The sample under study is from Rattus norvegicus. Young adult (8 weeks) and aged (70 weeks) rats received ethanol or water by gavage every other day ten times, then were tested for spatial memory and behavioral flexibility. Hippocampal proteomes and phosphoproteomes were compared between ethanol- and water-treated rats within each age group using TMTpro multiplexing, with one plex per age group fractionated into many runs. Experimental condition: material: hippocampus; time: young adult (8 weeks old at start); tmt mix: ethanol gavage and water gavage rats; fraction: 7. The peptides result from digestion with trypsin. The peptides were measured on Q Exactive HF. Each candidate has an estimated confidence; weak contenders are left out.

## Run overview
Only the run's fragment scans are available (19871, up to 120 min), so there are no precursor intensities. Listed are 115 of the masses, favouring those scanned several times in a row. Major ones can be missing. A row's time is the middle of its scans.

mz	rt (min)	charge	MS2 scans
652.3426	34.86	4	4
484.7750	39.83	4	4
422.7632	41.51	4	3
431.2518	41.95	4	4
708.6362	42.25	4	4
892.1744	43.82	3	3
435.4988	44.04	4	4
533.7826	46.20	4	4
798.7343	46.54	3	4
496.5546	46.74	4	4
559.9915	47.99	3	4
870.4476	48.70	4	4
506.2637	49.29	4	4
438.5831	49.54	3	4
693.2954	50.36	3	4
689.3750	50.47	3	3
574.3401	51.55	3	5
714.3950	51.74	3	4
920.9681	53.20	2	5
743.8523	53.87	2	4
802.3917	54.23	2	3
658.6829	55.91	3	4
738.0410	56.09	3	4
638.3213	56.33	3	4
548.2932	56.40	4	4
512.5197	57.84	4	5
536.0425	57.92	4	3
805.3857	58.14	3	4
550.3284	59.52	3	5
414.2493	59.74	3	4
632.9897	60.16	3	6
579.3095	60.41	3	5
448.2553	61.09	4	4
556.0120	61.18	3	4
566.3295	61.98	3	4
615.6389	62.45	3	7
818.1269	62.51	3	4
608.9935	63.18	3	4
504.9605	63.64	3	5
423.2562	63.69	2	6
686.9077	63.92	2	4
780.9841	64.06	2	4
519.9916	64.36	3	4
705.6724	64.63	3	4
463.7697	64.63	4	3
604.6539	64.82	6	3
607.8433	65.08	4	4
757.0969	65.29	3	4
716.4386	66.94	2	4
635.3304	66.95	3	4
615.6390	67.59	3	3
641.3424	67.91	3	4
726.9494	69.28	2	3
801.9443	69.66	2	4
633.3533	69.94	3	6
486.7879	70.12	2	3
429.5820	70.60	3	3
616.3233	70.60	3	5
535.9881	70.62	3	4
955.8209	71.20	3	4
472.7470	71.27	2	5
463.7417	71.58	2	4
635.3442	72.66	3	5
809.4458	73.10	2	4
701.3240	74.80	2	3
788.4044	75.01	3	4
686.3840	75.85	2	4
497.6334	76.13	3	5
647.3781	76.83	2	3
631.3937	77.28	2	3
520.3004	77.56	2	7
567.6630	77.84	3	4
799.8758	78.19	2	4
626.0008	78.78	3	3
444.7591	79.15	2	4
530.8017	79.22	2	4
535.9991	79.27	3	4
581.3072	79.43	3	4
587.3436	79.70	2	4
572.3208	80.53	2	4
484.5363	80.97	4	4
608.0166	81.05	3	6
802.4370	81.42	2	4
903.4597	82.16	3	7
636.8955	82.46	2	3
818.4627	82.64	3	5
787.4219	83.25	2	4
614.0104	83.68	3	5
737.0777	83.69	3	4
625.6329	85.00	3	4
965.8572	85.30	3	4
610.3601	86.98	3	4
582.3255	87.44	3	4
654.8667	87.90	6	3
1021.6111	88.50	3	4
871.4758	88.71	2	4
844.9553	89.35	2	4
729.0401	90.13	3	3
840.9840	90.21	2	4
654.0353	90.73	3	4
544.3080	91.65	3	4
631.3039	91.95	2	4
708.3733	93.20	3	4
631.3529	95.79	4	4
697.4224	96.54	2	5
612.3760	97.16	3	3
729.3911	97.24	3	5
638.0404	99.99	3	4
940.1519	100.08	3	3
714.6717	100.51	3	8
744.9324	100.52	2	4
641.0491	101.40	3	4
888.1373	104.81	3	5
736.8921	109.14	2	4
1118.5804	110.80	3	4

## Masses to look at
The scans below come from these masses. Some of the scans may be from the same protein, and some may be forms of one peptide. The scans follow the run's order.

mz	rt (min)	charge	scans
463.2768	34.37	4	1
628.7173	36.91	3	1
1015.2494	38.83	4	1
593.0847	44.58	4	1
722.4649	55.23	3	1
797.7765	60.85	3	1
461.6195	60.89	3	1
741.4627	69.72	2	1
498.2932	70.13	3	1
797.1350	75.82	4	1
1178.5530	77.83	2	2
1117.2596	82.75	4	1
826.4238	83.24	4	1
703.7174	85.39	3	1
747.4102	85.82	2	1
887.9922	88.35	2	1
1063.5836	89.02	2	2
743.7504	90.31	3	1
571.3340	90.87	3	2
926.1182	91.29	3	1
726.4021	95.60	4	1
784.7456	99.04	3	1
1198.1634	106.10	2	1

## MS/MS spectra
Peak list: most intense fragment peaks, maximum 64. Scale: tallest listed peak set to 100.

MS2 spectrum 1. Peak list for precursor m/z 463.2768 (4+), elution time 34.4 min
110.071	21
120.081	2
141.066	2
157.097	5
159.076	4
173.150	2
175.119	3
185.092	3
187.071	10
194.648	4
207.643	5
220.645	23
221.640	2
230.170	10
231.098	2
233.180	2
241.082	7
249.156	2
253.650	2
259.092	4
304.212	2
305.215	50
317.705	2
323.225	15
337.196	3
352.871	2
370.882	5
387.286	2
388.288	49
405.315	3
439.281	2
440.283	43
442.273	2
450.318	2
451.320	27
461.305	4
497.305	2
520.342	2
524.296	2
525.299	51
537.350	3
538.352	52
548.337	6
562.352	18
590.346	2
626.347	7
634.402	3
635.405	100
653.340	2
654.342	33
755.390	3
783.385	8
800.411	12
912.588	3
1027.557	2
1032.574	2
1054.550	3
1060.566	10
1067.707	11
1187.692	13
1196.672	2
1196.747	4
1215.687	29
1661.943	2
Matches: {"(+304.21)-YGEEK(+304.21)PSK(+304.21)": "secure"}
Source protein: Thiosulfate sulfurtransferase like domain containing 3 (Tstd3, A0ABK0LHM8)
Ion assignments: 635.405 (y3); 538.352 (y2); 525.299 (b2); 305.215 (cleaved tag); 440.283 (a1); 654.342 (b3); 1215.687 (b5); 451.320 (y1); 562.352 (internal-EK(+304.21)); 1187.692 (a5); 1067.707 (y4); 187.071 (internal-GE); 783.385 (b4); 241.082 (internal-EE-H2O); 626.347 (a3); 157.097 (internal-PS-CO); 159.076 (internal-GE-CO); 259.092 (internal-EE); 1196.747 (y5); 755.390 (a4); 185.092 (internal-PS); 497.305 (a2); 520.342 (y2-H2O); 231.098 (internal-EE-CO)

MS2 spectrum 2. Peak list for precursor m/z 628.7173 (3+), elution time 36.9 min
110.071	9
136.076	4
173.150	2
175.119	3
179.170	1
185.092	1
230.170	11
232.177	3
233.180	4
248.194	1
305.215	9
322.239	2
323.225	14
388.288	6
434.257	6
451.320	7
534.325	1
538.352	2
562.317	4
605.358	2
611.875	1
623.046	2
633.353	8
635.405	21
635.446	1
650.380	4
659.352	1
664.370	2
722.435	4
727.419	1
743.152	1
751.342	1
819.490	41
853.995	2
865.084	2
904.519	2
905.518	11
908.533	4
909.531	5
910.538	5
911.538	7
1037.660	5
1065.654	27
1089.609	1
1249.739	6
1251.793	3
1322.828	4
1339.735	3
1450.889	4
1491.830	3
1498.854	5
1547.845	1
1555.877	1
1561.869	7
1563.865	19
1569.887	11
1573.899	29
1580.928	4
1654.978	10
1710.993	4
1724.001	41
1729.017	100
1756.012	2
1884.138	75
Matches: {"(+304.21)-EQAK(+304.21)PSPSK(+304.21)": "secure"}
Source protein: RalA-binding protein 1 (Ralbp1, Q62796)
Ion assignments: 1884.138 (precursor); 819.490 (y5); 1065.654 (b4); 635.405 (y3); 305.215 (cleaved tag); 633.353 (b3); 451.320 (y1); 434.257 (b1); 1249.739 (b6); 1037.660 (a4); 722.435 (y4); 562.317 (b2); 1322.828 (y7); 1450.889 (y8); 1251.793 (y6); 605.358 (a3); 623.046 (precursor-NH3³⁺); 538.352 (y2); 534.325 (a2)

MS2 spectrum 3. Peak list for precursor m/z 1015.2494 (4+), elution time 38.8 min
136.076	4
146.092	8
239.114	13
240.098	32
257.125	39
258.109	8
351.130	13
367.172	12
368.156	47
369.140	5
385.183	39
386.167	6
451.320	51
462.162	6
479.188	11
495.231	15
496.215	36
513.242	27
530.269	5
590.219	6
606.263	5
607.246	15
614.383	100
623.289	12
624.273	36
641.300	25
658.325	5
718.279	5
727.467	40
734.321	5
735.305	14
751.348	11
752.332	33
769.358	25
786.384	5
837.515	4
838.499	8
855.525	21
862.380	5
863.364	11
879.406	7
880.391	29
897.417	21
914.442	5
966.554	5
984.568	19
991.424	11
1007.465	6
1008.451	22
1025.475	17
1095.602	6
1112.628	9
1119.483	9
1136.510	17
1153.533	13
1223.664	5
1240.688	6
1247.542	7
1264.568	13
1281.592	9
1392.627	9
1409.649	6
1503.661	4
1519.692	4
Matches: {"QQQQQQQQQQQQQQQQQQQQQQQQEQLYK(+304.21)": "secure"}
Source protein: Proline-rich coiled-coil 2B (Prrc2b, D3ZZ51)
Ion assignments: 614.383 (y2); 451.320 (y1); 368.156 (b3-NH3); 727.467 (y3); 257.125 (b2); 385.183 (b3); 496.215 (b4-NH3); 624.273 (b5-NH3); 752.332 (b6-NH3); 240.098 (b2-NH3); 880.391 (b7-NH3); 513.242 (b4); 769.358 (b6); 641.300 (b5); 1008.451 (b8-NH3); 855.525 (y4); 897.417 (b7); 984.568 (y5); 1025.475 (b8); 1136.510 (b9-NH3); 495.231 (b4-H2O); 1153.533 (b9); 239.114 (b2-H2O); 1264.568 (b10-NH3); 623.289 (b5-H2O); 367.172 (b3-H2O); 751.348 (b6-H2O); 1112.628 (y6); 1281.592 (b10); 1392.627 (b11-NH3); 838.499 (y4-NH3); 258.109 (internal-QE); 879.406 (b7-H2O); 1409.649 (b11); 1095.602 (y6-NH3); 1007.465 (b8-H2O); 1240.688 (y7); 386.167 (internal-QQE); 1223.664 (y7-NH3); 966.554 (y5-H2O); 837.515 (y4-H2O); 1519.692 (b12-H2O); 136.076 (immonium Y)

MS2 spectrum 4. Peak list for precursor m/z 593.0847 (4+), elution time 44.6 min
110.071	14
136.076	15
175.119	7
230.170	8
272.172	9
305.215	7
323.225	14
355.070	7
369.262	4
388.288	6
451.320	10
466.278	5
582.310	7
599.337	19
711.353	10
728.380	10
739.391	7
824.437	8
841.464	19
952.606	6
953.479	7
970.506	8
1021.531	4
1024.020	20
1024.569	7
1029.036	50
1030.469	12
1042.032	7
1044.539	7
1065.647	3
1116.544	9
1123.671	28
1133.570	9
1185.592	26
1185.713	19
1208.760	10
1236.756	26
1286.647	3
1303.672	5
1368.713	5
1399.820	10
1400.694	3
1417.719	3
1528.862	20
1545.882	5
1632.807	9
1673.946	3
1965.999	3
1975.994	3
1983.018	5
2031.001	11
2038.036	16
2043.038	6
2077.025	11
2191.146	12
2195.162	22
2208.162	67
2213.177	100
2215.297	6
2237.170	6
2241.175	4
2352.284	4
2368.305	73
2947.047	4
Matches: {"(+304.21)-K(+304.21)SQNGLYEIENGRPR": "secure"}
Source protein: ADP-ribose pyrophosphatase, mitochondrial (Nudt9, Q5XIG0)
Ion assignments: 1123.671 (b5); 1236.756 (b6); 1528.862 (b8); 599.337 (y5); 841.464 (y7); 136.076 (immonium Y); 1208.760 (a6); 711.353 (y6-NH3); 728.380 (y6); 1399.820 (b7); 272.172 (y2); 1116.544 (y9-NH3); 1133.570 (y9); 1632.807 (y14); 824.437 (y7-NH3); 970.506 (y8); 175.119 (y1); 582.310 (y5-NH3); 953.479 (y8-NH3); 305.215 (cleaved tag); 952.606 (b3); 1303.672 (y11); 369.262 (b1²⁺); 1417.719 (y12); 1286.647 (y11-NH3); 1400.694 (y12-NH3)

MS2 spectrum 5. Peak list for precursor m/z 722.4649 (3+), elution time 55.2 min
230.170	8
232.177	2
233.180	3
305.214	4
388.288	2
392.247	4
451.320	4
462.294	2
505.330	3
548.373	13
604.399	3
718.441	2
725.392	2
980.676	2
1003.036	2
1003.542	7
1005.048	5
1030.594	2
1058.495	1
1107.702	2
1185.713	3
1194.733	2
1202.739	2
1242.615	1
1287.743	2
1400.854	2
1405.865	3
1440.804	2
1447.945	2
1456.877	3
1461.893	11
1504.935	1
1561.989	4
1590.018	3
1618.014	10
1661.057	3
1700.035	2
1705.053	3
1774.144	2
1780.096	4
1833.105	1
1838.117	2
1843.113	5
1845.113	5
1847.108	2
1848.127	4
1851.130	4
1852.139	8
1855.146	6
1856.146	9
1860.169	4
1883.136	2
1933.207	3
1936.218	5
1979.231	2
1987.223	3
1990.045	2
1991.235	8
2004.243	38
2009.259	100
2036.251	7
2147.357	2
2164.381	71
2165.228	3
Matches: unidentified
Seems to contain ions of: (+304.21)-K(+304.21)ADALSMDNC(+57.02)K(+304.21) (3+), giving 451.320 (y1); 725.392 (y3); 1058.495 (y6); 1107.702 (b5); 1194.733 (b6); 1242.615 (y8); 1440.804 (b8)

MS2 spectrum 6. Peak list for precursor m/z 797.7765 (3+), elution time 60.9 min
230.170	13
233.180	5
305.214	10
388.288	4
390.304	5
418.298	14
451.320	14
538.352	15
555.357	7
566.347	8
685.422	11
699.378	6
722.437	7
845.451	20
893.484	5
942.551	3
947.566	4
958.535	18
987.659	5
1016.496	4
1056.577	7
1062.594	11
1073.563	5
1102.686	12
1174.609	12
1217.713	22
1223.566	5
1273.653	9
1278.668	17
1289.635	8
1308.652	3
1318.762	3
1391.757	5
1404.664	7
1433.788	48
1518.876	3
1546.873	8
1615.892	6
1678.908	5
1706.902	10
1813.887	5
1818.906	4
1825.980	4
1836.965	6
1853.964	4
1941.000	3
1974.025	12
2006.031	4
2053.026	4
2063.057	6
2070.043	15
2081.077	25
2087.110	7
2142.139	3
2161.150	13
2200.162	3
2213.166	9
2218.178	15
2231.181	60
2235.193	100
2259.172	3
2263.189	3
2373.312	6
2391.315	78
Matches: {"(+304.21)-LHK(+304.21)DDTDIC(+57.02)FSK(+304.21)": "secure"}
Source protein: Ras-specific guanine nucleotide-releasing factor 2 (Rasgrf2, Q99JE4)
Ion assignments: 2391.315 (precursor); 1433.788 (b7); 1217.713 (b5); 845.451 (y4); 958.535 (y5); 538.352 (y2); 418.298 (b1); 451.320 (y1); 1974.025 (y11); 1174.609 (y7); 1102.686 (b4); 685.422 (y3); 305.214 (cleaved tag); 1706.902 (b9); 1289.635 (y8); 1546.873 (b8); 555.357 (b2); 1404.664 (y9); 1836.965 (y10); 390.304 (a1); 1073.563 (y6); 987.659 (b3); 1678.908 (a9); 1853.964 (b10); 1825.980 (a10); 1318.762 (b6); 1941.000 (b11); 1518.876 (a8)

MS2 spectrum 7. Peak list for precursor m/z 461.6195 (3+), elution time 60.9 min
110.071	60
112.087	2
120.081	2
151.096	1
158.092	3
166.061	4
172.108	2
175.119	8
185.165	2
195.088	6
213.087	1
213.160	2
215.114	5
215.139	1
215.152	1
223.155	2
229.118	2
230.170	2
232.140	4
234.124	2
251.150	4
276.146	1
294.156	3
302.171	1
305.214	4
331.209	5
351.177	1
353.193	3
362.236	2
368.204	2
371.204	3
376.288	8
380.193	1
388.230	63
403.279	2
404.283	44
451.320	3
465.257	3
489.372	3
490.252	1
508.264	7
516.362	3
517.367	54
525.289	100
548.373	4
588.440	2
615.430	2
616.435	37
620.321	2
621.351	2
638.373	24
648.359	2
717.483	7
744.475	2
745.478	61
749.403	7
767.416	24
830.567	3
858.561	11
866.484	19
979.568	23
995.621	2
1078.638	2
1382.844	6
Matches: {"(+304.21)-VIVEIHGVGR": "secure"}
Source protein: 1-phosphatidylinositol 4,5-bisphosphate phosphodiesterase delta-1 (Plcd1, P10688)
Ion assignments: 525.289 (y5); 388.230 (y4); 745.478 (b4); 110.071 (immonium H); 517.367 (b2); 404.283 (b1); 616.435 (b3); 638.373 (y6); 767.416 (y7); 979.568 (y9); 866.484 (y8); 858.561 (b5); 376.288 (a1); 175.119 (y1); 749.403 (y7-H2O); 717.483 (a4); 508.264 (y5-NH3); 1382.844 (precursor); 195.088 (internal-HG); 215.114 (y2-NH3); 331.209 (y3); 305.214 (cleaved tag); 251.150 (internal-IH); 232.140 (y2); 158.092 (y1-NH3); 371.204 (y4-NH3); 830.567 (a5); 294.156 (internal-HGV); 489.372 (a2); 621.351 (y6-NH3); 588.440 (a3); 229.118 (internal-VE); 213.160 (internal-IV); 223.155 (internal-IH-CO); 185.165 (internal-IV-CO); 112.087 (immonium R-NH3); 995.621 (b6); 380.193 (internal-EIH); 351.177 (internal-HGVG)

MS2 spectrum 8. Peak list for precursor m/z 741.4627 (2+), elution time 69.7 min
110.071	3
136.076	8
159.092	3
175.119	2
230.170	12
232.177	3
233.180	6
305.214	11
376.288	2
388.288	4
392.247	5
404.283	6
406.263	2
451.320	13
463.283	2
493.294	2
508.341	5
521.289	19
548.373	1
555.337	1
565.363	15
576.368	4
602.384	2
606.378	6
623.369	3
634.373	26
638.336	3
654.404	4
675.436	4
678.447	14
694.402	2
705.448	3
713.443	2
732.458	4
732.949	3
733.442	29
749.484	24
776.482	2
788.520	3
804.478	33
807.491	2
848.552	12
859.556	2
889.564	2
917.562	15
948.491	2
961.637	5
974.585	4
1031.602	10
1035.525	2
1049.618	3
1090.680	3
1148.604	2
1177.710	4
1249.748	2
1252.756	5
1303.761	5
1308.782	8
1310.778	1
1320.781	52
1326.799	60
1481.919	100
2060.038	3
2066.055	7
Matches: {"(+304.21)-SEIVALNK(+304.21)": "secure"}
Source protein: Ras-specific guanine nucleotide-releasing factor 2 (Rasgrf2, Q99JE4)
Ion assignments: 1481.919 (precursor); 804.478 (b5); 733.442 (b4); 634.373 (b3); 749.484 (y4); 521.289 (b2); 565.363 (y2); 917.562 (b6); 678.447 (y3); 451.320 (y1); 848.552 (y5); 305.214 (cleaved tag); 1031.602 (b7); 606.378 (a3); 392.247 (b1); 961.637 (y6); 732.458 (precursor-H2O²⁺); 732.949 (precursor-NH3²⁺); 705.448 (a4); 1090.680 (y7); 493.294 (a2); 889.564 (a6); 776.482 (a5)

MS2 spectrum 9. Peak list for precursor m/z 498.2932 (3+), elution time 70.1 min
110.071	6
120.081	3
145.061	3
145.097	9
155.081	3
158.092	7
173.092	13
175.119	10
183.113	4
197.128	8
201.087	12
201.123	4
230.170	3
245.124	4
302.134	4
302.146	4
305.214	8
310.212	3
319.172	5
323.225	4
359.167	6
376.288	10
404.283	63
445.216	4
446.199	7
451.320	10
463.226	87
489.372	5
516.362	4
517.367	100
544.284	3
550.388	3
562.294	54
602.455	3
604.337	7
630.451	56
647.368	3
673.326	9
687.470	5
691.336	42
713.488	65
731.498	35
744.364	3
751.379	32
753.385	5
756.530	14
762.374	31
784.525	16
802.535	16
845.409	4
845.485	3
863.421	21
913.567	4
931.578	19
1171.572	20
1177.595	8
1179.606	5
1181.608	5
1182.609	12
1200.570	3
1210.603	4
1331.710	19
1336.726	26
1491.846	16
Matches: {"(+304.21)-VILTAEVSGGSR": "secure"}
Source protein: Sortilin (Sort1, O54861)
Ion assignments: 517.367 (b2); 463.226 (y5); 713.488 (b4-H2O); 404.283 (b1); 630.451 (b3); 562.294 (y6); 691.336 (y7); 731.498 (b4); 762.374 (y8); 863.421 (y9); 931.578 (b6); 784.525 (b5-H2O); 802.535 (b5); 173.092 (internal-TA); 201.087 (internal-AE); 175.119 (y1); 376.288 (a1); 145.097 (internal-TA-CO); 673.326 (y7-H2O); 305.214 (cleaved tag); 158.092 (y1-NH3); 446.199 (y5-NH3); 359.167 (y4-NH3); 319.172 (y3); 489.372 (a2); 302.146 (y3-NH3); 245.124 (y2-NH3); 913.567 (b6-H2O); 302.134 (internal-TAE); 845.409 (y9-H2O); 445.216 (y5-H2O); 602.455 (a3); 145.061 (internal-SG); 155.081 (internal-TA-H2O); 544.284 (y6-H2O); 744.364 (y8-H2O)

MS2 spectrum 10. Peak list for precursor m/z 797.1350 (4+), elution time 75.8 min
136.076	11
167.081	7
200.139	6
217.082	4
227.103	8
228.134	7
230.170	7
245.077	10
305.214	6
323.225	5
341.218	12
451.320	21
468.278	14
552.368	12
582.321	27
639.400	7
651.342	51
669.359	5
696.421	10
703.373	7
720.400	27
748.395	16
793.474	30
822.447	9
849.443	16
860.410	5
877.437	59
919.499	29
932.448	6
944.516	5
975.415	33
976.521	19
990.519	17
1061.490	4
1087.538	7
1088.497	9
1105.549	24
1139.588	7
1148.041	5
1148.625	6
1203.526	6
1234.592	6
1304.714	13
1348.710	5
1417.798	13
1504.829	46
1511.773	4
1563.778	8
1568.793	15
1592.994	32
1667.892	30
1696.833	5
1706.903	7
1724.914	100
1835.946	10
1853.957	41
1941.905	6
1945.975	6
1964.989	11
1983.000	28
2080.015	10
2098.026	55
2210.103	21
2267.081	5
Matches: {"(+304.21)-YNS(+79.97)PELDEEGYSIRPEEPGSTK(+304.21)": "probable"}
Source protein: SH3-containing GRB2-like protein 3-interacting protein 1 (Sgip1, P0DJJ3)
Ion assignments: 1724.914 (y13); 877.437 (b5-H3PO4); 2098.026 (y16); 651.342 (b3-H3PO4); 1504.829 (y11); 1853.957 (y14); 975.415 (b5); 793.474 (y5); 1667.892 (y12); 1983.000 (y15); 582.321 (b2); 1105.549 (b7-H3PO4); 451.320 (y1); 990.519 (b6-H3PO4); 748.395 (b4-H3PO4); 468.278 (b1); 1417.798 (y10); 1304.714 (y9); 552.368 (y2); 136.076 (immonium Y); 1964.989 (y15-H2O); 245.077 (internal-DE); 2080.015 (y16-H2O); 1835.946 (y14-H2O); 696.421 (y4); 1088.497 (b6); 227.103 (internal-PE); 1706.903 (y13-H2O); 639.400 (y3); 305.214 (cleaved tag); 1234.592 (b8-H3PO4); 1203.526 (b7); 1148.041 (b17-H3PO4²⁺); 217.082 (internal-DE-CO)

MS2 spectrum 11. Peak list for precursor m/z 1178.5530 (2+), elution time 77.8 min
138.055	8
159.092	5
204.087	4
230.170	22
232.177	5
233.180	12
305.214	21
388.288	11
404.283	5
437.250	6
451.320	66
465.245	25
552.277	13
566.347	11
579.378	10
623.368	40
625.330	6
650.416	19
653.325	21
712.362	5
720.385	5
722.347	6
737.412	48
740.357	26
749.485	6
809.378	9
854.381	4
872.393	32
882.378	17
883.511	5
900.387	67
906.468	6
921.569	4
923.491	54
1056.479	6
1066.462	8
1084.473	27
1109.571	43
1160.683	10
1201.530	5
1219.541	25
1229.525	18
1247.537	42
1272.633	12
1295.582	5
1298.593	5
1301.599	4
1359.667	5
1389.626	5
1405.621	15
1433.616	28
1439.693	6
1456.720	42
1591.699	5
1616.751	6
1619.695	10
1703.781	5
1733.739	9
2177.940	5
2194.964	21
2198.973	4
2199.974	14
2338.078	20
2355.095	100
Matches: {"(+304.21)-C(+57.02)STSC(+57.02)PSYWWNGDK(+304.21)": "secure"}
Source protein: Succinate dehydrogenase [ubiquinone] iron-sulfur subunit, mitochondrial (Sdhb, P21913)
Ion assignments: 900.387 (b5); 451.320 (y1); 923.491 (y5); 737.412 (y4); 1109.571 (y6); 1247.537 (b8); 1456.720 (y9); 623.368 (y3); 872.393 (a5); 1433.616 (b9); 1084.473 (b7); 740.357 (b4); 465.245 (b1); 1219.541 (a8); 305.214 (cleaved tag); 653.325 (b3); 1229.525 (b8-H2O); 882.378 (b5-H2O); 1405.621 (a9); 552.277 (b2); 1272.633 (y7); 566.347 (y2); 1619.695 (b10); 1733.739 (b11); 1066.462 (b7-H2O); 722.347 (b4-H2O); 1616.751 (y10); 437.250 (a1); 625.330 (a3); 1056.479 (a7); 1439.693 (y9-NH3); 906.468 (y5-NH3); 712.362 (a4); 159.092 (immonium W); 720.385 (y4-NH3); 1703.781 (y11); 1591.699 (a10); 1359.667 (y8)

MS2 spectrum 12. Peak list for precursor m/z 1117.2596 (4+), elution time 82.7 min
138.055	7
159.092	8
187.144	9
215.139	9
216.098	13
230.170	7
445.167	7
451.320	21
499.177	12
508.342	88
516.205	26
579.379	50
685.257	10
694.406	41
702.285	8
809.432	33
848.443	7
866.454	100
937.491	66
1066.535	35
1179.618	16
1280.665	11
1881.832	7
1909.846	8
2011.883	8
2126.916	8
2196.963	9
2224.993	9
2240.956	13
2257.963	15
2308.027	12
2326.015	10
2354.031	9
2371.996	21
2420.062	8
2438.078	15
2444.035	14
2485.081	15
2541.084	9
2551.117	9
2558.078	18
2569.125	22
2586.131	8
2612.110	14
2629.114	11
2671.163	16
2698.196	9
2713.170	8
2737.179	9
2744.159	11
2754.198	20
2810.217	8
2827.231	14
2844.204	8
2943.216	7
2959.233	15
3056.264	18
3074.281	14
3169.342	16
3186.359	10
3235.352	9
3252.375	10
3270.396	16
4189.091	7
Matches: {"(+304.21)-NTDNAWMETEAVNYHDETGETMDNLTLEAGDDAGK(+304.21)": "probable"}
Source protein: ADP-ribose pyrophosphatase, mitochondrial (Nudt9, Q5XIG0)
Ion assignments: 866.454 (y6); 508.342 (y2); 937.491 (y7); 579.379 (y3); 694.406 (y4); 1066.535 (y8); 809.432 (y5); 451.320 (y1); 3056.264 (b24-NH3); 1179.618 (y9); 3169.342 (b25-NH3); 3270.396 (b26-NH3); 2959.233 (b23); 2612.110 (b20); 1280.665 (y10); 3186.359 (b25); 215.139 (internal-LT); 187.144 (internal-LT-CO); 2713.170 (b21); 2844.204 (b22); 159.092 (immonium W); 848.443 (y6-H2O)

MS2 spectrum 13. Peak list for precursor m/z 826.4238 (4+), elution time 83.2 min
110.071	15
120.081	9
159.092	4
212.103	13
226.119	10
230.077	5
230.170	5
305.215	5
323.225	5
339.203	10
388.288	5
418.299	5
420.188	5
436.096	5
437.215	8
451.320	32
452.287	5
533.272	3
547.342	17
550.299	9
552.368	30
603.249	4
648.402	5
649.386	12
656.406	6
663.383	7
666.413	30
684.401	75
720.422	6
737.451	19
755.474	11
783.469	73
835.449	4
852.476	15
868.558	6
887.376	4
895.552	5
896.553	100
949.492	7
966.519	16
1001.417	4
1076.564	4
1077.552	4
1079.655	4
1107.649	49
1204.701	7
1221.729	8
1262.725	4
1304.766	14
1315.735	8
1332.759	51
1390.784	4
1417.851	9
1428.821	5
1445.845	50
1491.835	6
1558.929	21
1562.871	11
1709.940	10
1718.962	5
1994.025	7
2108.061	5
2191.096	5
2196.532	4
Matches: {"(+304.21)-LEHVLPNPQLLC(+57.02)C(+57.02)DNTQNDANTK(+304.21)": "secure"}
Source protein: SH3-containing GRB2-like protein 3-interacting protein 1 (Sgip1, P0DJJ3)
Ion assignments: 896.553 (b5); 684.401 (b3); 783.469 (b4); 1332.759 (b9); 1445.845 (b10); 1107.649 (b7); 451.320 (y1); 552.368 (y2); 666.413 (y3); 1558.929 (b11); 737.451 (y4); 547.342 (b2); 966.519 (y6); 852.476 (y5); 110.071 (immonium H); 1304.766 (a9); 212.103 (internal-PN); 649.386 (y3-NH3); 755.474 (a4); 226.119 (internal-PQ); 339.203 (internal-PQL); 550.299 (internal-PNPQL); 1417.851 (a10); 1315.735 (b9-NH3); 437.215 (internal-PNPQ); 663.383 (internal-PNPQLL); 949.492 (y6-NH3); 1994.025 (b14); 1204.701 (b8); 656.406 (a3); 868.558 (a5); 720.422 (y4-NH3); 2108.061 (b15); 305.215 (cleaved tag); 1718.962 (b12); 2191.096 (b16-H2O); 1428.821 (b10-NH3); 230.077 (internal-DN); 648.402 (y3-H2O); 436.096 (internal-C(+57.02)C(+57.02)D); 452.287 (internal-PQLL); 418.299 (b1); 1077.552 (y7-NH3); 835.449 (y5-NH3); 1079.655 (a7); 1076.564 (y7-H2O)

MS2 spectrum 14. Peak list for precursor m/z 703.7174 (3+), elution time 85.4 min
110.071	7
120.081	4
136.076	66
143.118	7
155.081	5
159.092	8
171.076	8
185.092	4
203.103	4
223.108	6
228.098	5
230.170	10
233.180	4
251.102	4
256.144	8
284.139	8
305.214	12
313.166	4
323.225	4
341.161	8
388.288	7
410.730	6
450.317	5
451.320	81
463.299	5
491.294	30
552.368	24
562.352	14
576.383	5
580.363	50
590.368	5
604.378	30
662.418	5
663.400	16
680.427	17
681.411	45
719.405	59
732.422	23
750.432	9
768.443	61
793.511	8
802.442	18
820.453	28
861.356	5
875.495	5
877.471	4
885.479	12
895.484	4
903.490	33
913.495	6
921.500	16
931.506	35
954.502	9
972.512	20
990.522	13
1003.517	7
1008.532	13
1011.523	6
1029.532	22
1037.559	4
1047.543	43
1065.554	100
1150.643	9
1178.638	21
Matches: {"(+304.21)-WIDTTSGIYSTEK(+304.21)": "secure"}
Source protein: LIM domain 7 (Lmo7, A0ABK0LP56)
Ion assignments: 1065.554 (b7); 451.320 (y1); 136.076 (immonium Y); 768.443 (y4); 719.405 (b3); 580.363 (y2); 681.411 (y3); 1047.543 (b7-H2O); 931.506 (y5); 903.490 (b5-H2O); 604.378 (b2); 491.294 (b1); 820.453 (b4); 1178.638 (b8); 802.442 (b4-H2O); 921.500 (b5); 663.400 (y3-H2O); 562.352 (y2-H2O); 990.522 (b6-H2O); 1008.532 (b6); 305.214 (cleaved tag); 1150.643 (a8); 750.432 (y4-H2O); 159.092 (immonium W); 913.495 (y5-H2O); 223.108 (internal-YS-CO); 463.299 (a1); 576.383 (a2); 251.102 (internal-YS); 185.092 (internal-TT-H2O); 1037.559 (a7); 203.103 (internal-TT)

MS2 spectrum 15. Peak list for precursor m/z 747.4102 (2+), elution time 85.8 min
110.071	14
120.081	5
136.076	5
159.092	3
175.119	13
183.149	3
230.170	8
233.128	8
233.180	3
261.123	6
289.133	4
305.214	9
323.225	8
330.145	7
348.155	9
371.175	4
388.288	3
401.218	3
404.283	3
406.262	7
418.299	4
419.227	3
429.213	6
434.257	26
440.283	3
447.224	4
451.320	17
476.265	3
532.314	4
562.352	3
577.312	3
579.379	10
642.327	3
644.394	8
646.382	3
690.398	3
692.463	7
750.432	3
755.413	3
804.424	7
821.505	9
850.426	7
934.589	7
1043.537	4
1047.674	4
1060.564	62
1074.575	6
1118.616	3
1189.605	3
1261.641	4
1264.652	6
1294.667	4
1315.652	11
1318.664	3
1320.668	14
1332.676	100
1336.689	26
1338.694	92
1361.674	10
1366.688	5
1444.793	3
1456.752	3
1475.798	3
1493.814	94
Matches: {"(+304.21)-EPIC(+57.02)LTGIMR": "secure"}
Source protein: LIM domain 7 (Lmo7, A0ABK0LP56)
Ion assignments: 1493.814 (precursor); 1060.564 (y9); 434.257 (b1); 175.119 (y1); 305.214 (cleaved tag); 644.394 (b3); 406.262 (a1); 804.424 (b4); 850.426 (y7); 371.175 (internal-PIC(+57.02)); 1043.537 (y9-NH3); 289.133 (y2-NH3); 690.398 (y6); 577.312 (y5); 642.327 (internal-PIC(+57.02)LTG); 476.265 (y4)

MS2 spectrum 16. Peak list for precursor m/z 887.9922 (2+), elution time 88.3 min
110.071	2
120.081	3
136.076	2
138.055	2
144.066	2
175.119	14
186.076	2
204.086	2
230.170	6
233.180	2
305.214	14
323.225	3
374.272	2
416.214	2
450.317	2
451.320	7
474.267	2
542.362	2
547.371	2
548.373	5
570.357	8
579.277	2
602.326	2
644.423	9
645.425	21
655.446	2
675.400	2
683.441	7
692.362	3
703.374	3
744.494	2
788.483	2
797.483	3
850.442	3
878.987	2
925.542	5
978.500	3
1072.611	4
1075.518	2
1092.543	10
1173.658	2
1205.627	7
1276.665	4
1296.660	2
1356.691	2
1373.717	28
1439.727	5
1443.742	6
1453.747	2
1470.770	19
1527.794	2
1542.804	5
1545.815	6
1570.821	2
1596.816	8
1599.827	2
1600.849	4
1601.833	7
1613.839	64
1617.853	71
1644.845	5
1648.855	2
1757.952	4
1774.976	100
Matches: {"(+304.21)-PPAINQFTQALDR": "secure"}
Source protein: Large ribosomal subunit protein eL8 (Rpl7a, P62425)
Ion assignments: 1774.976 (precursor); 1373.717 (y12); 305.214 (cleaved tag); 175.119 (y1); 1092.543 (y9); 570.357 (b3); 683.441 (b4); 1205.627 (y10); 925.542 (b6); 1276.665 (y11); 1072.611 (b7); 797.483 (b5); 978.500 (y8); 850.442 (y7); 120.081 (immonium F); 703.374 (y6); 542.362 (a3); 1075.518 (y9-NH3); 474.267 (y4); 374.272 (a1); 878.987 (precursor-H2O²⁺); 1173.658 (b8); 1356.691 (y12-NH3); 655.446 (a4); 602.326 (y5)

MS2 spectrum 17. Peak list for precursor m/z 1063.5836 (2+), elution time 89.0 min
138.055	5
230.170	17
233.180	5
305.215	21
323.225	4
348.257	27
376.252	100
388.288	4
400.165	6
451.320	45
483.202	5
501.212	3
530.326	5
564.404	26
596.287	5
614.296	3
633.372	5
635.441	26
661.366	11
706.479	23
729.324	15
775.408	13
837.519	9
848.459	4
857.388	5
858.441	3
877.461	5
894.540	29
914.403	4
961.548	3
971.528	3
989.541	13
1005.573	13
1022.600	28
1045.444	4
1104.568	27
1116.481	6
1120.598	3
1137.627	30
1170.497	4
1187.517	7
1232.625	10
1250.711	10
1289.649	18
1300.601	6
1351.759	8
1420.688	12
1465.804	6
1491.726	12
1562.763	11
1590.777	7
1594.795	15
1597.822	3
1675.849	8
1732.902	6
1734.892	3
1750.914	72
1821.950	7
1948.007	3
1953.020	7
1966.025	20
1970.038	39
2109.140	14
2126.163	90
Matches: {"(+304.21)-APGMNTIDQGMAALK(+304.21)": "secure"}
Source protein: YTH domain-containing family protein (Ythdf2, Q1JU70)
Ion assignments: 376.252 (b1); 2126.163 (precursor); 1750.914 (y14); 451.320 (y1); 1137.627 (y8); 894.540 (y6); 1022.600 (y7); 1104.568 (b8); 348.257 (a1); 564.404 (y2); 635.441 (y3); 706.479 (y4); 305.215 (cleaved tag); 1289.649 (b10); 1005.573 (y7-NH3); 775.408 (b5); 989.541 (b7); 1491.726 (b12); 1420.688 (b11); 661.366 (b4); 1562.763 (b13); 1232.625 (b9); 1250.711 (y9); 837.519 (y5); 1351.759 (y10); 1675.849 (b14); 1732.902 (y14-H2O); 1465.804 (y11); 400.165 (internal-PGMN); 530.326 (b3); 633.372 (a4); 614.296 (internal-PGMNTI); 961.548 (a7); 1120.598 (y8-NH3); 858.441 (b6-H2O); 501.212 (internal-PGMNT); 971.528 (b7-H2O)

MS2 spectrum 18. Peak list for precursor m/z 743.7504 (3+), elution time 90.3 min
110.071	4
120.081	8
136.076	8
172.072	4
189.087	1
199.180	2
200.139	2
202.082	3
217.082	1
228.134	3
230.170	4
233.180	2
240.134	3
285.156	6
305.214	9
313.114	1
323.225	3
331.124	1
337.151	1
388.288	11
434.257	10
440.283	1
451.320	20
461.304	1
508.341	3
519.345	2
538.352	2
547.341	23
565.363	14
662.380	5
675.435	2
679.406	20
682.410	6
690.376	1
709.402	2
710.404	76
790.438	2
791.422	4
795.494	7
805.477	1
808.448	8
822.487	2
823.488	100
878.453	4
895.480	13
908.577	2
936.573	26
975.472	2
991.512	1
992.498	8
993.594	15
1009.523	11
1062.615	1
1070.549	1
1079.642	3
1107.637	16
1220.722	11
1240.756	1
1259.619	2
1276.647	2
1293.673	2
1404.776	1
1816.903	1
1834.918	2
Matches: {"(+304.21)-ELYLIGNLNSENNK(+304.21)": "secure"}
Source protein: Volume-regulated anion channel subunit LRRC8D (Lrrc8d, Q5U308)
Ion assignments: 823.488 (b4); 710.404 (b3); 936.573 (b5); 547.341 (b2); 679.406 (y3); 451.320 (y1); 1107.637 (b7); 993.594 (b6); 565.363 (y2); 895.480 (y5); 1009.523 (y6); 1220.722 (b8); 434.257 (b1); 305.214 (cleaved tag); 808.448 (y4); 136.076 (immonium Y); 992.498 (y6-NH3); 795.494 (a4); 682.410 (a3); 285.156 (internal-IGN); 662.380 (y3-NH3); 172.072 (internal-GN); 878.453 (y5-NH3); 791.422 (y4-NH3); 1079.642 (a7); 228.134 (internal-NL); 202.082 (internal-NS); 908.577 (a5); 200.139 (internal-NL-CO); 1276.647 (y9-NH3); 790.438 (y4-H2O); 519.345 (a2); 1293.673 (y9); 313.114 (internal-NSE-H2O); 991.512 (y6-H2O); 217.082 (internal-SE); 189.087 (internal-SE-CO); 1404.776 (b10-NH3); 805.477 (b4-H2O); 331.124 (internal-NSE)

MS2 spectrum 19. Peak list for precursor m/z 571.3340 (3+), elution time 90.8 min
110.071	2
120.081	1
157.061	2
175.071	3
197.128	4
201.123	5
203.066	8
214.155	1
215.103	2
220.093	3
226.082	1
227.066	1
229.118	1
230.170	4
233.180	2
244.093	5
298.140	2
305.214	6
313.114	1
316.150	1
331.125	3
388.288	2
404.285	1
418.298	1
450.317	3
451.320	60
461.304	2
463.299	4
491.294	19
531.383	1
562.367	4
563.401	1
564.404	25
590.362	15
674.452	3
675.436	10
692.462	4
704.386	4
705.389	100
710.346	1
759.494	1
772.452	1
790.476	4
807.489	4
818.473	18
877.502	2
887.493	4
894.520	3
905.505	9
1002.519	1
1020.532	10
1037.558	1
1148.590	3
Matches: {"(+304.21)-WVDISDQLK(+304.21)": "secure"}
Source protein: ADP-ribose pyrophosphatase, mitochondrial (Nudt9, Q5XIG0)
Ion assignments: 705.389 (b3); 451.320 (y1); 564.404 (y2); 491.294 (b1); 818.473 (b4); 590.362 (b2); 1020.532 (b6); 675.436 (y3-NH3); 905.505 (b5); 203.066 (internal-SD); 305.214 (cleaved tag); 201.123 (internal-IS); 244.093 (internal-DQ); 692.462 (y3); 562.367 (a2); 463.299 (a1); 790.476 (a4); 807.489 (y4); 887.493 (b5-H2O); 674.452 (y3-H2O); 1148.590 (b7); 894.520 (y5); 175.071 (internal-SD-CO); 331.125 (internal-SDQ); 215.103 (internal-VD); 298.140 (internal-DIS-H2O); 877.502 (y5-NH3); 1002.519 (b6-H2O); 316.150 (internal-DIS); 229.118 (internal-DI); 313.114 (internal-SDQ-H2O)

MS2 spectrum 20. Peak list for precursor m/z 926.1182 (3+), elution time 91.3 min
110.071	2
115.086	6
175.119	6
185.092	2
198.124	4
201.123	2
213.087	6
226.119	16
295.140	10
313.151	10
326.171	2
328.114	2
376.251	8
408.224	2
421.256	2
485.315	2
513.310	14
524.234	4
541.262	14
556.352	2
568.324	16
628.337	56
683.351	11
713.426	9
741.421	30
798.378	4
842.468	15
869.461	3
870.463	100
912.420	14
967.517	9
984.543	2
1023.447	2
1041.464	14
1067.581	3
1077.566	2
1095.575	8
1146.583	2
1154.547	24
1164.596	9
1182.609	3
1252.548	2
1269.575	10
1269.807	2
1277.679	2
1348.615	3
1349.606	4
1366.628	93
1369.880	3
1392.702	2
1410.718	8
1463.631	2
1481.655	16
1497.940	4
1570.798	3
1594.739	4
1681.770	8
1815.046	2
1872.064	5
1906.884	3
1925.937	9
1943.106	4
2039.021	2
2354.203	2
Matches: {"(+304.21)-AHDLEPQSLDPDLENDDFFVR": "secure"}
Source protein: LIM domain 7 (Lmo7, A0ABK0LP56)
Ion assignments: 870.463 (b5); 1366.628 (y11); 628.337 (b3); 741.421 (b4); 1154.547 (y9); 226.119 (internal-PQ); 568.324 (y4); 1481.655 (y12); 842.468 (a5); 541.262 (internal-PQSLD); 1041.464 (y8); 912.420 (y7); 513.310 (b2); 683.351 (y5); 1269.575 (y10); 313.151 (internal-PQS); 295.140 (internal-PQS-H2O); 713.426 (a4); 1164.596 (b8-H2O); 967.517 (b6); 376.251 (b1); 1681.770 (y14); 1095.575 (b7); 1410.718 (b10); 213.087 (internal-DP); 175.119 (y1); 1594.739 (y13); 1349.606 (y11-NH3); 198.124 (internal-PQ-CO); 798.378 (y6); 1182.609 (b8); 1067.581 (a7); 1348.615 (y11-H2O); 1906.884 (y16); 328.114 (internal-DPD); 1392.702 (b10-H2O); 1023.447 (y8-H2O); 326.171 (internal-LDP); 1463.631 (y12-H2O); 185.092 (internal-DP-CO); 110.071 (immonium H); 485.315 (a2); 421.256 (y3); 201.123 (internal-SL); 1077.566 (b7-H2O); 1252.548 (y10-NH3); 1277.679 (b9-H2O)

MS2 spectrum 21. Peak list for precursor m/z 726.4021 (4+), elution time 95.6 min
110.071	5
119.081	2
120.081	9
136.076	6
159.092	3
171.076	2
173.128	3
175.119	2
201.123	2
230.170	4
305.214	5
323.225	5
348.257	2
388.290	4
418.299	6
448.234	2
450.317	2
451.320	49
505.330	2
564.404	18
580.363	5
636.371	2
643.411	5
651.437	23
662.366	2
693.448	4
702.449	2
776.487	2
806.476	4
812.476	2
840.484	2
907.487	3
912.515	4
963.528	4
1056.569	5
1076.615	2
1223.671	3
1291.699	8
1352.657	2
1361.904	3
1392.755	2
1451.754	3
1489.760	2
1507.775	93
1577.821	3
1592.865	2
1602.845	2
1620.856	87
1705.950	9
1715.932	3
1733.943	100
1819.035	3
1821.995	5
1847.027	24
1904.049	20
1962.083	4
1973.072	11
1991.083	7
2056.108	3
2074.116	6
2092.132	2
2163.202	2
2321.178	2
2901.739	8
Matches: {"(+304.21)-TVMVGDRLDTDILLGSTC(+57.02)SLK(+304.21)": "secure"}
Source protein: Glycerol-3-phosphate phosphatase (Pgp, D3ZDK7)
Ion assignments: 1733.943 (b13); 1507.775 (b11); 1620.856 (b12); 451.320 (y1); 1847.027 (b14); 651.437 (y3); 1904.049 (b15); 564.404 (y2); 1973.072 (b16-H2O); 1705.950 (a13); 1291.699 (b9); 1991.083 (b16); 2074.116 (b17-H2O); 1821.995 (y14-H2O); 305.214 (cleaved tag); 1056.569 (y7); 912.515 (y5); 1819.035 (a14); 907.487 (b6); 173.128 (internal-SL-CO); 1715.932 (b13-H2O); 636.371 (b3); 2321.178 (b19-H2O); 1592.865 (a12); 1392.755 (b10); 1602.845 (b12-H2O); 201.123 (internal-SL); 1489.760 (b11-H2O); 505.330 (b2); 2092.132 (b17)

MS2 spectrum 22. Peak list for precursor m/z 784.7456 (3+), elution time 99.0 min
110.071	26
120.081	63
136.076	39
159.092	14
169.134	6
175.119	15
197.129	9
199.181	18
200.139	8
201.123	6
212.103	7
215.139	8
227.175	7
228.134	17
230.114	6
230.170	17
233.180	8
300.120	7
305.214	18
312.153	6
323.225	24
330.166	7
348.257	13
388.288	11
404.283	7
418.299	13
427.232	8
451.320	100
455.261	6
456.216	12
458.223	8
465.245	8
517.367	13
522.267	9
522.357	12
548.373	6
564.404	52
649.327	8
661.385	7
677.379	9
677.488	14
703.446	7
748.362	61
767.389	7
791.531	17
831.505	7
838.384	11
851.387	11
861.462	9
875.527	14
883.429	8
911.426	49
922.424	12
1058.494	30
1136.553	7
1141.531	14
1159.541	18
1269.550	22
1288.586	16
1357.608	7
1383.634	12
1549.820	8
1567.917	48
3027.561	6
Matches: {"(+304.21)-C(+57.02)GPEYFTEC(+57.02)LNLIK(+304.21)": "secure"}
Source protein: Elongator complex protein 1 (Elp1, Q8VHU4)
Ion assignments: 451.320 (y1); 120.081 (immonium F); 748.362 (b4); 564.404 (y2); 911.426 (b5); 136.076 (immonium Y); 1058.494 (b6); 1159.541 (b7); 199.181 (internal-LI-CO); 305.214 (cleaved tag); 791.531 (y4); 228.134 (internal-LN); 1288.586 (b8); 677.488 (y3); 1141.531 (b7-H2O); 522.267 (b2); 465.245 (b1); 883.429 (a5); 200.139 (internal-LN-CO); 227.175 (internal-LI)

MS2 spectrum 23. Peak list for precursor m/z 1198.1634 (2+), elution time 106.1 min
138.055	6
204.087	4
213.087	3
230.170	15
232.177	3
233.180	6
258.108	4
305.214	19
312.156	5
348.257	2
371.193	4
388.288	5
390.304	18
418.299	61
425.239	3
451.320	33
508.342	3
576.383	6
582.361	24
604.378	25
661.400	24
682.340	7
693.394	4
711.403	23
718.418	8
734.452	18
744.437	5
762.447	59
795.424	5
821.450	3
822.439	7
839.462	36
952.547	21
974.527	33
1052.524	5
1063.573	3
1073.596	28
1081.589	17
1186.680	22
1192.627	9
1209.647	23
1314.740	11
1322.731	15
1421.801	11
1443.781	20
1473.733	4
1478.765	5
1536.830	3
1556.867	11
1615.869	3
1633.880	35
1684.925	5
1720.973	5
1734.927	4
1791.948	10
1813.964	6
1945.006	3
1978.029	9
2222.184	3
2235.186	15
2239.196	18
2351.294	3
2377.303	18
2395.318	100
Matches: {"(+304.21)-LWGTPDVIQEIQEMK(+304.21)": "secure"}
Source protein: Solute carrier family 2, facilitated glucose transporter member 3 (Slc2a3, Q07647)
Ion assignments: 2395.318 (precursor); 418.299 (b1); 762.447 (b4); 839.462 (y4); 1633.880 (y11); 974.527 (b6); 451.320 (y1); 1073.596 (b7); 604.378 (b2); 661.400 (b3); 582.361 (y2); 1209.647 (y7); 711.403 (y3); 1186.680 (b8); 952.547 (y5); 1443.781 (b10); 305.214 (cleaved tag); 390.304 (a1); 734.452 (a4); 1081.589 (y6); 1322.731 (y8); 1314.740 (b9); 1556.867 (b11); 1421.801 (y9); 1791.948 (y13); 1192.627 (y7-NH3); 1978.029 (y14); 682.340 (internal-PDVIQE); 822.439 (y4-NH3); 576.383 (a2); 1813.964 (b13); 744.437 (b4-H2O); 312.156 (internal-PDV); 1684.925 (b12); 1734.927 (y12); 693.394 (y3-H2O); 258.108 (internal-QE); 371.193 (internal-IQE); 213.087 (internal-PD); 1063.573 (y6-H2O); 1615.869 (y11-H2O); 1945.006 (b14); 1536.830 (y10); 821.450 (y4-H2O); 425.239 (internal-PDVI)

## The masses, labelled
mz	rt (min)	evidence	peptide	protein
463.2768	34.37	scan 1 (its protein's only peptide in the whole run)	(+304.21)-YGEEK(+304.21)PSK(+304.21)	Tstd3 (rests on one peptide)
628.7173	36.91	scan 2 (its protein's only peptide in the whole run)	(+304.21)-EQAK(+304.21)PSPSK(+304.21)	Ralbp1 (rests on one peptide)
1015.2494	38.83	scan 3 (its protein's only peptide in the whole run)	QQQQQQQQQQQQQQQQQQQQQQQQEQLYK(+304.21)	Prrc2b (rests on one peptide)
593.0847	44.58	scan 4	(+304.21)-K(+304.21)SQNGLYEIENGRPR	Nudt9
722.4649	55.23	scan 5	not assigned	-
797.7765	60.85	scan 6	(+304.21)-LHK(+304.21)DDTDIC(+57.02)FSK(+304.21)	Rasgrf2
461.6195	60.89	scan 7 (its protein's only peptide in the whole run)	(+304.21)-VIVEIHGVGR	Plcd1 (rests on one peptide)
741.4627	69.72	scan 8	(+304.21)-SEIVALNK(+304.21)	Rasgrf2
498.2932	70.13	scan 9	(+304.21)-VILTAEVSGGSR	Sort1
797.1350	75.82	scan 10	(+304.21)-YNS(+79.97)PELDEEGYSIRPEEPGSTK(+304.21)	Sgip1
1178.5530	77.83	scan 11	(+304.21)-C(+57.02)STSC(+57.02)PSYWWNGDK(+304.21)	Sdhb
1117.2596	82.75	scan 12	(+304.21)-NTDNAWMETEAVNYHDETGETMDNLTLEAGDDAGK(+304.21)	Nudt9
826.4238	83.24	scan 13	(+304.21)-LEHVLPNPQLLC(+57.02)C(+57.02)DNTQNDANTK(+304.21)	Sgip1
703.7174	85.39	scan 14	(+304.21)-WIDTTSGIYSTEK(+304.21)	Lmo7
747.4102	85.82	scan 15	(+304.21)-EPIC(+57.02)LTGIMR	Lmo7
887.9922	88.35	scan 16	(+304.21)-PPAINQFTQALDR	Rpl7a
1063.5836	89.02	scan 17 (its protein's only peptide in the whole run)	(+304.21)-APGMNTIDQGMAALK(+304.21)	Ythdf2 (rests on one peptide)
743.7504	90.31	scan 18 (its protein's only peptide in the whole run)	(+304.21)-ELYLIGNLNSENNK(+304.21)	Lrrc8d (rests on one peptide)
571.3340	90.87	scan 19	(+304.21)-WVDISDQLK(+304.21)	Nudt9
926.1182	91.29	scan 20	(+304.21)-AHDLEPQSLDPDLENDDFFVR	Lmo7
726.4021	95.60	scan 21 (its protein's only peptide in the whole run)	(+304.21)-TVMVGDRLDTDILLGSTC(+57.02)SLK(+304.21)	Pgp (rests on one peptide)
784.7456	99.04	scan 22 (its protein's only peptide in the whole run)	(+304.21)-C(+57.02)GPEYFTEC(+57.02)LNLIK(+304.21)	Elp1 (rests on one peptide)
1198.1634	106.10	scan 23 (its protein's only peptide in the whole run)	(+304.21)-LWGTPDVIQEIQEMK(+304.21)	Slc2a3 (rests on one peptide)

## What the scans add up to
- Scans 4, 12 and 19: 3 peptides of ADP-ribose pyrophosphatase, mitochondrial (Nudt9, Q5XIG0). These scans cover residues 134-148, 274-308 and 311-319 of its 350 residues.
- Scans 6 and 8: 2 peptides of Ras-specific guanine nucleotide-releasing factor 2 (Rasgrf2, Q99JE4). These scans cover residues 180-187 and 618-629 of its 1190 residues.
- Scans 10 and 13: 2 peptides of SH3-containing GRB2-like protein 3-interacting protein 1 (Sgip1, P0DJJ3). These scans cover residues 76-97 and 620-642 of its 827 residues.
- Scans 14, 15 and 20: 3 peptides of LIM domain 7 (Lmo7, A0ABK0LP56). These scans cover residues 446-466, 1161-1173 and 1550-1559 of its 1729 residues.